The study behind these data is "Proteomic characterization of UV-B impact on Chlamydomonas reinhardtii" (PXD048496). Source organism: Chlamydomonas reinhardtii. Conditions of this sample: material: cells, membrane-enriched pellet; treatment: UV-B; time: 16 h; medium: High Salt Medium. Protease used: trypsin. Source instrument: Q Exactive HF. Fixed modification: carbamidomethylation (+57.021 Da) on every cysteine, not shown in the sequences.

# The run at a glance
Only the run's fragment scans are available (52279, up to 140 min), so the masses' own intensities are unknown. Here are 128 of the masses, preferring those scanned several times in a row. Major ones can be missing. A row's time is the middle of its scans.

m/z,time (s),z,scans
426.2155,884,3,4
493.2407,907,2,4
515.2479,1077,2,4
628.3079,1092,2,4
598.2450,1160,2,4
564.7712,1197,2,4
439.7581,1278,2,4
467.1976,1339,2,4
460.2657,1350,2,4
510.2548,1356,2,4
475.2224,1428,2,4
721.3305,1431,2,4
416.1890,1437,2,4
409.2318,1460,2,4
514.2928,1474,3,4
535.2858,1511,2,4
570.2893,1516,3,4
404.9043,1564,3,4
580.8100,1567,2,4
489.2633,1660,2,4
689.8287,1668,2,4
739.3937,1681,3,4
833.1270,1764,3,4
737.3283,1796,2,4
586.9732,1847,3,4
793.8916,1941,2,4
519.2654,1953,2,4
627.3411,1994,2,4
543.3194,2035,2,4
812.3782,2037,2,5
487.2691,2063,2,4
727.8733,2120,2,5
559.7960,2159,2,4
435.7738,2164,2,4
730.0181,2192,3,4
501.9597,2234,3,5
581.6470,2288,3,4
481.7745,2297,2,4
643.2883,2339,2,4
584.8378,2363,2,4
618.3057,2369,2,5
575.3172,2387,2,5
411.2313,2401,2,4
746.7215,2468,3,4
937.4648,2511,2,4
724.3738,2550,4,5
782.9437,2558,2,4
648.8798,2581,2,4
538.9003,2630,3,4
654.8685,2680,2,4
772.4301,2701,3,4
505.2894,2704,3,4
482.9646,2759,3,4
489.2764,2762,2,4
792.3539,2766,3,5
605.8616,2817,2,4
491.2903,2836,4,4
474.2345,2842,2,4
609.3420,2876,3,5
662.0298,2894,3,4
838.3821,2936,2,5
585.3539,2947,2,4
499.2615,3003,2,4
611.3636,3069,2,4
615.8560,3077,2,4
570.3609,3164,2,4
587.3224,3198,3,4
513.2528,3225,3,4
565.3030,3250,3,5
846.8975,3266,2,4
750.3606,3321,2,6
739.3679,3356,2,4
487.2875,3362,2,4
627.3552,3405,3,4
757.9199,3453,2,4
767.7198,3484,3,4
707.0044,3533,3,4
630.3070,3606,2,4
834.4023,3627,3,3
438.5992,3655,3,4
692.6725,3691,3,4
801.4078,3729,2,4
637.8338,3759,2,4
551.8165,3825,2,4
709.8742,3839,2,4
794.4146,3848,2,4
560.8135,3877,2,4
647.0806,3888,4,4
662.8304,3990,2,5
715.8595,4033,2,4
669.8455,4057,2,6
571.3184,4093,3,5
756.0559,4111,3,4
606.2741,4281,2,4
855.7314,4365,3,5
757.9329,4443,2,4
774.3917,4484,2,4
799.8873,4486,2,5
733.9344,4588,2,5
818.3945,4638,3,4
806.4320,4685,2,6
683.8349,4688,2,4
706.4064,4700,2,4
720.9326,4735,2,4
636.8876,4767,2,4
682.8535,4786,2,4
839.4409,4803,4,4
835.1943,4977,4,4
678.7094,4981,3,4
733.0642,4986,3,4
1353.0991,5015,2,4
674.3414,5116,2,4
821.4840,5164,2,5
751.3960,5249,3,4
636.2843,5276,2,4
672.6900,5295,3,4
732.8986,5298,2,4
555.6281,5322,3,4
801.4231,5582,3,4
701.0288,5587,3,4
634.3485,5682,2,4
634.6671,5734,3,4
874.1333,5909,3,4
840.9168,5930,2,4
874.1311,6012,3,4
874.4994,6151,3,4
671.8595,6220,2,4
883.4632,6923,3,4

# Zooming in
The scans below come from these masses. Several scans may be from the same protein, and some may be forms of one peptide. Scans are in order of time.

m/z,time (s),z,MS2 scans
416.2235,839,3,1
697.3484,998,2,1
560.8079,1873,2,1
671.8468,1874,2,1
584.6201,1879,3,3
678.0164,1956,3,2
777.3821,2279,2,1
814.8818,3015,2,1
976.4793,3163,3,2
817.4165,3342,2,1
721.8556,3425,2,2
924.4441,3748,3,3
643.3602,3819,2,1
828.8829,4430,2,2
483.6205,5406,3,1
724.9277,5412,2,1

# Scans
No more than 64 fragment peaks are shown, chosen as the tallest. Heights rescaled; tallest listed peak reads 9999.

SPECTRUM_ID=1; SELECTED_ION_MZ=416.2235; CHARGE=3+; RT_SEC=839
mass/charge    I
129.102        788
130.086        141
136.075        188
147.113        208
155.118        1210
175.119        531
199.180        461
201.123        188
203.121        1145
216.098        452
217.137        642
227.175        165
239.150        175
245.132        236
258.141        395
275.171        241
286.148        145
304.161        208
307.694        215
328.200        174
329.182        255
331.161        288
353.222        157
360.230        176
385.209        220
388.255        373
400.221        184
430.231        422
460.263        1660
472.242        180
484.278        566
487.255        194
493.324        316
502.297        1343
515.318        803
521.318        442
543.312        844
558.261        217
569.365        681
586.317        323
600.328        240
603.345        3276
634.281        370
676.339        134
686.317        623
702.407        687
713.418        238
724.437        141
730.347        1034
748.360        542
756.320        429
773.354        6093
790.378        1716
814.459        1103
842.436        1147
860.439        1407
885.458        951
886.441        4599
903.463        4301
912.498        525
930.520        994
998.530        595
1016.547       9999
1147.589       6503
Interpretation: VMILSQDRER
Probability correct: 99%
Source protein: Ribosomal protein S1 homologue (S1, Q70DX8)
Interpreted peaks: y1 175.119 | internal IL-28 199.180 | internal LS 201.123 | a2 203.121 | internal SQ 216.098 | internal MI-28 217.137 | internal IL 227.175 | internal MI 245.132 | y2-18 286.148 | y2 304.161 | internal LSQ 329.182 | y3 460.263 | y4-17 558.261 | y5-17 686.317 | y6-17 773.354 | y6 790.378 | y7-18 885.458 | y7-17 886.441 | y7 903.463 | y8-18 998.530 | y8 1016.547 | y9 1147.589

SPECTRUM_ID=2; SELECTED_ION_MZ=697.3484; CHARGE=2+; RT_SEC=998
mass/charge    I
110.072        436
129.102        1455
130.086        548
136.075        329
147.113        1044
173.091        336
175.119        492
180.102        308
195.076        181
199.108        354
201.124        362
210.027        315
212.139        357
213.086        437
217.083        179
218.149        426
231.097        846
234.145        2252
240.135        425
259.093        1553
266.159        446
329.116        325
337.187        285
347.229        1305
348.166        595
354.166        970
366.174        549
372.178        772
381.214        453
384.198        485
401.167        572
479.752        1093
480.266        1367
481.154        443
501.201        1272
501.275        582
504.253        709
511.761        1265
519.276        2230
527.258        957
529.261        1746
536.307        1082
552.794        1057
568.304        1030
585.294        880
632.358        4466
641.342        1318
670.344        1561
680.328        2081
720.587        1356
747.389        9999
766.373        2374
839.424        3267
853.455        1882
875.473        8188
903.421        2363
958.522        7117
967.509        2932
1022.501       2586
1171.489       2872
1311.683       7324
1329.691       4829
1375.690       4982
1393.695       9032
Interpretation: EELM[Oxidation]KDIGDLSK
Probability correct: 99%
Source protein: Cyanobacterial aminoacyl-tRNA synthetase CAAD domain-containing protein (CHLRE_05g233950v5, A0A2K3DRS1)
Interpreted peaks: y1-18 129.102 | y1-17 130.086 | y1 147.113 | a2 231.097 | y2 234.145 | b2 259.093 | y3 347.229 | b3-18 354.166 | b3 372.178 | internal DIGD 401.167 | b4-18 501.201 | y9(2+) 511.761 | y5 519.276 | y10-64(2+) 536.307 | y10(2+) 568.304 | y6 632.358 | y7 747.389 | y8 875.473 | y9-64 958.522 | parent 1393.695

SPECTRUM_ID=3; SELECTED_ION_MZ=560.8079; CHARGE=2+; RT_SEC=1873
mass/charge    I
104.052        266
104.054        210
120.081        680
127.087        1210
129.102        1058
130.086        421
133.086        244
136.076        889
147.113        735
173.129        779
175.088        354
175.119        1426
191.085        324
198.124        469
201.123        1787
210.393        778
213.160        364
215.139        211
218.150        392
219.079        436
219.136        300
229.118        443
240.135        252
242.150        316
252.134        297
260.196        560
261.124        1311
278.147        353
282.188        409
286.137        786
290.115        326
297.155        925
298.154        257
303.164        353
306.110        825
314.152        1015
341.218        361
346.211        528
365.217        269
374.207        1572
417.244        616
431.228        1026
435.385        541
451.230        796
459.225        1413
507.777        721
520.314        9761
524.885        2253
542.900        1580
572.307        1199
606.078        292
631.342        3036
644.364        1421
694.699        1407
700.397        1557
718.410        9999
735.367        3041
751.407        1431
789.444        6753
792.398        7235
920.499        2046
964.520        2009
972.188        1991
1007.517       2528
Interpretation: LSMAPTPYIK
Probability correct: 99%
Source protein: Cytochrome b-c1 complex subunit Rieske, mitochondrial (risp, Q8HEB4)
Interpreted peaks: imm(M) 104.052 | y1-18 129.102 | y1-17 130.086 | imm(Y) 136.076 | y1 147.113 | a2 173.129 | internal SM-28 191.085 | b2 201.123 | internal SM 219.079 | y2 260.196 | internal PY 261.124 | internal SMA 290.115 | b3-18 314.152 | internal PYI 374.207 | internal PTPY 459.225 | y4 520.314 | internal PTPYI 572.307 | y6-18 700.397 | y6 718.410 | y7 789.444 | y8 920.499 | y9 1007.517

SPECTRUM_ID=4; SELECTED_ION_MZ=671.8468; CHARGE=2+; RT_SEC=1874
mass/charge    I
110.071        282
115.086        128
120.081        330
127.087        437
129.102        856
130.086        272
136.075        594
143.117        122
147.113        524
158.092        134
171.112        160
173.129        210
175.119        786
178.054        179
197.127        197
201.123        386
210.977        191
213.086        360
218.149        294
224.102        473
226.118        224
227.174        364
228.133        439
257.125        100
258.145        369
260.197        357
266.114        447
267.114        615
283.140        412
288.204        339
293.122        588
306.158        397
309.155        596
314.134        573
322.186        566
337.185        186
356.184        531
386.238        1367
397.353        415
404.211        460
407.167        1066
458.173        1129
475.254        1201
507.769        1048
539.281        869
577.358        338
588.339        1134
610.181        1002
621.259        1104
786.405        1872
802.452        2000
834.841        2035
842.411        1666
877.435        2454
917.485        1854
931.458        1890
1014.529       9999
Interpretation: GPSSPDTLLADAAK
Probability correct: 99%
Source protein: Ubiquitin carboxyl-terminal hydrolase (CHLRE_03g194250v5, A0A2K3DYK1)
Interpreted peaks: a2 127.087 | y1-18 129.102 | y1-17 130.086 | y1 147.113 | y2-17 201.123 | internal PD 213.086 | y2 218.149 | b3-18 224.102 | internal LL 227.174 | internal PDT 314.134 | y4 404.211 | y5 475.254 | y10(2+) 507.769 | y6 588.339 | y8 802.452 | y9 917.485 | y10 1014.529

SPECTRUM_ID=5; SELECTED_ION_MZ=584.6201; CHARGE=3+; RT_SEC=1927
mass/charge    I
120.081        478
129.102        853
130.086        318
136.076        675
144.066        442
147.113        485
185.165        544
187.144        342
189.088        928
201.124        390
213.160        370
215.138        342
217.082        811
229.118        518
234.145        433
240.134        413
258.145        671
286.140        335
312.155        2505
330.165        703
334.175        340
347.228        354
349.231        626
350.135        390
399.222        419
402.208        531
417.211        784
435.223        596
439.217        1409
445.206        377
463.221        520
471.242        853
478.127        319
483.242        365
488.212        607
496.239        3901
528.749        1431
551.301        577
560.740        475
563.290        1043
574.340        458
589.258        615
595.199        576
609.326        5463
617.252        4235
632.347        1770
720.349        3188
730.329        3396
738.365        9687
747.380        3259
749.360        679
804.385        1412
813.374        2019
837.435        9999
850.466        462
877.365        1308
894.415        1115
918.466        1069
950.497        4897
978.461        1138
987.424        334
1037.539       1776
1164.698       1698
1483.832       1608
Compared with scan 2, the neutral mass is about 358.16 Da heavier. The peaks in common include that scan's y1, y2, y3 and y7. Moved by the same mass: that scan's b2 to 617.252 (b5 here), b3 to 730.329 (b6 here).
Interpretation: [Formyl]-SSREELM[Oxidation]KDIGDLSK
Probability correct: 70%
Source protein: Cyanobacterial aminoacyl-tRNA synthetase CAAD domain-containing protein (CHLRE_05g233950v5, A0A2K3DRS1), if the peptide is right
Interpreted peaks: y1-18 129.102 | y1-17 130.086 | y1 147.113 | y2 234.145 | y3 347.228 | b4 488.212 | b9(2+) 560.740 | parent-64(3+) 563.290 | a5 589.258 | b5 617.252 | b6 730.329 | y7 747.380 | b7-64 813.374 | b7 877.365

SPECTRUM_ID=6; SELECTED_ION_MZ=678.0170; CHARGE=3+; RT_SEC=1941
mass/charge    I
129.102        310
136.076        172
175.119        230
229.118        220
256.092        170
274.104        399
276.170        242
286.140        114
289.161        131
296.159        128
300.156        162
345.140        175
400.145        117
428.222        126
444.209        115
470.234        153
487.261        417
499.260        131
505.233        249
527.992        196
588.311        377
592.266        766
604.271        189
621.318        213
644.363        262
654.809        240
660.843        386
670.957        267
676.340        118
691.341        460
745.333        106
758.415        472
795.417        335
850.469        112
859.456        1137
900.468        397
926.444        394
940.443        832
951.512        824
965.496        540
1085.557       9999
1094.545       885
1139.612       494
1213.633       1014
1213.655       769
Interpretation: ASDAVEVFKPETGLTPTNR
Probability correct: 99%
Source protein: Cytochrome b-c1 complex subunit Rieske, mitochondrial (risp, Q8HEB4)
Interpreted peaks: y1 175.119 | internal VE 229.118 | b3-18 256.092 | b3 274.104 | internal FK 276.170 | internal DAV 286.140 | y2 289.161 | internal AVE 300.156 | b4 345.140 | b5 444.209 | y4-17 470.234 | y4 487.261 | y5 588.311 | y7 758.415 | y8 859.456 | y10 1085.557 | y11 1213.655

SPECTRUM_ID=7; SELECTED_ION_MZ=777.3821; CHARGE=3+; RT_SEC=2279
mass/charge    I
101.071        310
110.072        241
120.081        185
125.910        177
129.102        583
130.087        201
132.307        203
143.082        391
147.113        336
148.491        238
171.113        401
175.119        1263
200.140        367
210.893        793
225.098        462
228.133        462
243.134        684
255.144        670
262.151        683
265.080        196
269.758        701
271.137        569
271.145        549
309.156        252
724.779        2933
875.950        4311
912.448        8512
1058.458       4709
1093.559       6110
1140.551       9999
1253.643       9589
Interpretation: AAQNLGM[Oxidation]TCLIEVHTEGELAR as its M+1 isotope
Probability correct: 90%
Source protein: indole-3-glycerol-phosphate synthase (CHLRE_13g602350v5, A0A2K3D197)
Interpreted peaks: imm(Q) 101.071 | imm(H) 110.072 | b2 143.082 | internal LG 171.113 | y1 175.119 | internal NL-28 200.140 | internal NL 228.133 | internal IE 243.134 | b3 271.137 | y8 912.448 | b10-18 1058.458 | y10 1140.551 | y11 1253.643

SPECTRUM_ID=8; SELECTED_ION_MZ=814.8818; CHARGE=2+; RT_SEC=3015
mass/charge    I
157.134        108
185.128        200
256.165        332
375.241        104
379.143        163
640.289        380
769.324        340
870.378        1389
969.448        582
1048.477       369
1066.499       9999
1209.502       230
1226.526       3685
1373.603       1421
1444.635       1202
Interpretation: AIAFCPVTECSFAR
Probability correct: 99%
Source protein: Ribosomal protein S1 homologue (S1, Q70DX8)
Interpreted peaks: a2 157.134 | b2 185.128 | b3 256.165 | internal AFC 379.143 | y5 640.289 | y6 769.324 | y7 870.378 | y8 969.448 | y9 1066.499 | y10-17 1209.502 | y10 1226.526 | y11 1373.603 | y12 1444.635

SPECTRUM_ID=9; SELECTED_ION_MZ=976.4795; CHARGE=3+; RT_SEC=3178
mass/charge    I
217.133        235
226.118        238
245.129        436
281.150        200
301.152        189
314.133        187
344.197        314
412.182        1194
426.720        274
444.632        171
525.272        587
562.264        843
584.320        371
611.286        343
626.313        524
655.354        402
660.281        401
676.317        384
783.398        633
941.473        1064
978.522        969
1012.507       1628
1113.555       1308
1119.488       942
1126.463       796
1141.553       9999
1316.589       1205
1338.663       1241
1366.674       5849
Interpretation: RVEQAAQSAAEPQPDTLGAAPEGQPFVY
Probability correct: 90%
Source protein: Ribosomal protein S1 homologue (S1, Q70DX8)
Interpreted peaks: internal PF-28 217.133 | internal PQ 226.118 | internal PF 245.129 | y2 281.150 | internal PDT 314.133 | internal PFV 344.197 | internal PEGQ 412.182 | b8-18(2+) 426.720 | y4 525.272 | b5 584.320 | b12-17(2+) 611.286 | b6 655.354 | b7 783.398 | b9 941.473 | b10 1012.507 | b11 1141.553 | b13 1366.674

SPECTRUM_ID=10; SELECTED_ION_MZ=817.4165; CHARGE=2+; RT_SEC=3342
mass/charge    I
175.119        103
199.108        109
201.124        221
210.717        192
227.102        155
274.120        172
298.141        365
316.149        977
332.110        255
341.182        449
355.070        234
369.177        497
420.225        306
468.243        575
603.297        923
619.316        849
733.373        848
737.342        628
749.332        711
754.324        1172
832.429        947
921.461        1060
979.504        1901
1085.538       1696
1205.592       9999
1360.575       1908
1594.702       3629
Interpretation: LSDLPEFVNAQCIK
Probability correct: 99%
Source protein: Methenyltetrahydrofolate synthase domain-containing protein (CHLRE_13g587450v5, A0A2K3D0U3)
Interpreted peaks: internal PE-28 199.108 | b2 201.124 | internal PE 227.102 | internal CI 274.120 | b3-18 298.141 | b3 316.149 | y3 420.225 | y10(2+) 603.297 | y5 619.316 | y6 733.373 | y7 832.429 | y8 979.504 | y10 1205.592

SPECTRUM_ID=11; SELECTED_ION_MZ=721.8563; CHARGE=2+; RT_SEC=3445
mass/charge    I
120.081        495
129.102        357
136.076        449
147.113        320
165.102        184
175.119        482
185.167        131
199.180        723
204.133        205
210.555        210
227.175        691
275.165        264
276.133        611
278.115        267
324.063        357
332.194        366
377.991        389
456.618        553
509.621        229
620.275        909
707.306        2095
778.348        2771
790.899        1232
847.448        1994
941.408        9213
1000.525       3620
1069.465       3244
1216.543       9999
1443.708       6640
Interpretation: no confident match

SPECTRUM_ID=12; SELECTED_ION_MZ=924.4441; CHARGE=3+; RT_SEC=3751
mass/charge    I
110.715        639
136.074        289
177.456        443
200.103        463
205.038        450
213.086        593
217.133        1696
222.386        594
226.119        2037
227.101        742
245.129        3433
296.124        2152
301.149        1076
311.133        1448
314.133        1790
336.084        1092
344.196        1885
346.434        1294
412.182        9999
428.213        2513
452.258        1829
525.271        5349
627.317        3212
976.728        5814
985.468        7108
Compared with scan 9, the neutral mass is about 156.11 Da lighter. Shared peaks include scan 9's y4. Shifted by that mass: scan 9's b5 to 428.213 (b4 here), b11 to 985.468 (b10 here).
Interpretation: VEQAAQSAAEPQPDTLGAAPEGQPFVY
Probability correct: 60%
Source protein: Ribosomal protein S1 homologue (S1, Q70DX8), if the peptide is right
Interpreted peaks: imm(Y) 136.074 | internal GAA 200.103 | internal PDT-18 296.124 | internal PDT 314.133 | internal PFV 344.196 | internal PEGQ 412.182 | b4 428.213 | y4 525.271 | b6 627.317 | b10 985.468

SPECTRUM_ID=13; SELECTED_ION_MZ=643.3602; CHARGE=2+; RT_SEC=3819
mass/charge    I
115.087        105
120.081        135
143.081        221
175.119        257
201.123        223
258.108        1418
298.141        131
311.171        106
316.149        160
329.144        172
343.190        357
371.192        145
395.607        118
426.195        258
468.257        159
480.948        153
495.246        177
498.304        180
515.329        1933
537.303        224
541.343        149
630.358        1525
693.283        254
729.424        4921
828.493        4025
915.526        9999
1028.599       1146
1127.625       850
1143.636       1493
Interpretation: AADLSVVDNLIR
Probability correct: 99%
Source protein: 3-hydroxyisobutyryl-CoA hydrolase (CHLRE_06g278215v5, A8J8Y6)
Interpreted peaks: a2 115.087 | b2 143.081 | y1 175.119 | internal LS 201.123 | b3 258.108 | internal DLS-18 298.141 | internal DLS 316.149 | internal VDN 329.144 | b4 371.192 | y4-17 498.304 | y4 515.329 | y5 630.358 | y6 729.424 | y7 828.493 | y8 915.526 | y9 1028.599 | y10 1143.636

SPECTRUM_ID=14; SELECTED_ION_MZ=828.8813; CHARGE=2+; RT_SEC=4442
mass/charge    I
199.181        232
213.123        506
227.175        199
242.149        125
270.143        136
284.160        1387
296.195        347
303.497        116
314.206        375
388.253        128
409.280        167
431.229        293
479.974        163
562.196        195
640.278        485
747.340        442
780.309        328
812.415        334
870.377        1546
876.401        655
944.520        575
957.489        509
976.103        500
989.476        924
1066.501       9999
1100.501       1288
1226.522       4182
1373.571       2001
Interpretation: [Formyl]-AIAFCPVTECSFAR
Probability correct: 40%
Source protein: Ribosomal protein S1 homologue (S1, Q70DX8), if the peptide is right
Interpreted peaks: b2 213.123 | b3 284.160 | b4 431.229 | y5 640.278 | y7 870.377 | y9 1066.501 | y10 1226.522 | y11 1373.571

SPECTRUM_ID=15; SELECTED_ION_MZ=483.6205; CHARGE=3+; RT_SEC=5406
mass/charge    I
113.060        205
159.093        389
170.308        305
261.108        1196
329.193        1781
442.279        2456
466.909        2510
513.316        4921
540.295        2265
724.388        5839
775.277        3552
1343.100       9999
Interpretation: IPELEAALVALGPR
Probability correct: 90%
Source protein: 3-hydroxyisobutyryl-CoA hydrolase (CHLRE_06g278215v5, A8J8Y6)
Interpreted peaks: y3 329.193 | y4 442.279 | y5 513.316 | b7 724.388

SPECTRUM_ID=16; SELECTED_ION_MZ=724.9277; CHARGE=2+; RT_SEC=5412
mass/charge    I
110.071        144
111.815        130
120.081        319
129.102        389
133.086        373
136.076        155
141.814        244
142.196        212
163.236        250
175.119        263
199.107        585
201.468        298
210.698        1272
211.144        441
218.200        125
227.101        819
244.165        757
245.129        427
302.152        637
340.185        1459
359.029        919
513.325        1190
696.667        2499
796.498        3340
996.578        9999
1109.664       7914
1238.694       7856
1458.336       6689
Interpretation: IPELEAALVALGPR
Probability correct: 90%
Source protein: 3-hydroxyisobutyryl-CoA hydrolase (CHLRE_06g278215v5, A8J8Y6)
Interpreted peaks: y1 175.119 | internal PE-28 199.107 | b2 211.144 | internal PE 227.101 | b3 340.185 | y8 796.498 | y10 996.578 | y11 1109.664 | y12 1238.694

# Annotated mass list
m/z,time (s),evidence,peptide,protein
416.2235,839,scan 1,VMILSQDRER,Ribosomal protein S1 homologue (Q70DX8)
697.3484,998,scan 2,EELM[Oxidation]KDIGDLSK,Cyanobacterial aminoacyl-tRNA synthetase CAAD domain-containing protein (A0A2K3DRS1)
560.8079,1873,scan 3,LSMAPTPYIK,risp
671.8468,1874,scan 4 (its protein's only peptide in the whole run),GPSSPDTLLADAAK,Ubiquitin carboxyl-terminal hydrolase (A0A2K3DYK1) (rests on one peptide)
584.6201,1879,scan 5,[Formyl]-SSREELM[Oxidation]KDIGDLSK (uncertain),"Cyanobacterial aminoacyl-tRNA synthetase CAAD domain-containing protein (A0A2K3DRS1), if the peptide is right"
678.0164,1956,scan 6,ASDAVEVFKPETGLTPTNR,risp
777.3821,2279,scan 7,AAQNLGM[Oxidation]TCLIEVHTEGELAR as its M+1 isotope,indole-3-glycerol-phosphate synthase (A0A2K3D197)
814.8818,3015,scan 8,AIAFCPVTECSFAR,Ribosomal protein S1 homologue (Q70DX8)
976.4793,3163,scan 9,RVEQAAQSAAEPQPDTLGAAPEGQPFVY,Ribosomal protein S1 homologue (Q70DX8)
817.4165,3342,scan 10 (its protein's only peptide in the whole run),LSDLPEFVNAQCIK,Methenyltetrahydrofolate synthase domain-containing protein (A0A2K3D0U3) (rests on one peptide)
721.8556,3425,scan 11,no label,-
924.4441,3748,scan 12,VEQAAQSAAEPQPDTLGAAPEGQPFVY (uncertain),"Ribosomal protein S1 homologue (Q70DX8), if the peptide is right"
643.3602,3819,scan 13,AADLSVVDNLIR,3-hydroxyisobutyryl-CoA hydrolase (A8J8Y6)
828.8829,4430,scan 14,[Formyl]-AIAFCPVTECSFAR (only a guess),"Ribosomal protein S1 homologue (Q70DX8), if the peptide is right"
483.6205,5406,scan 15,IPELEAALVALGPR,3-hydroxyisobutyryl-CoA hydrolase (A8J8Y6)
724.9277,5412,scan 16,IPELEAALVALGPR,3-hydroxyisobutyryl-CoA hydrolase (A8J8Y6)

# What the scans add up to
- Scans 1, 8 and 9: 3 peptides of Ribosomal protein S1 homologue (S1, Q70DX8). These scans cover residues 164-177, 362-371 and 409-436 of its 436 residues. Scans 12 and 14 may belong here too.
- Scans 3 and 6: 2 peptides of Cytochrome b-c1 complex subunit Rieske, mitochondrial (risp, Q8HEB4). These scans cover residues 55-83 of its 262 residues.
- Scans 13, 15 and 16: 2 peptides of 3-hydroxyisobutyryl-CoA hydrolase (CHLRE_06g278215v5, A8J8Y6). These scans cover residues 211-236 of its 421 residues.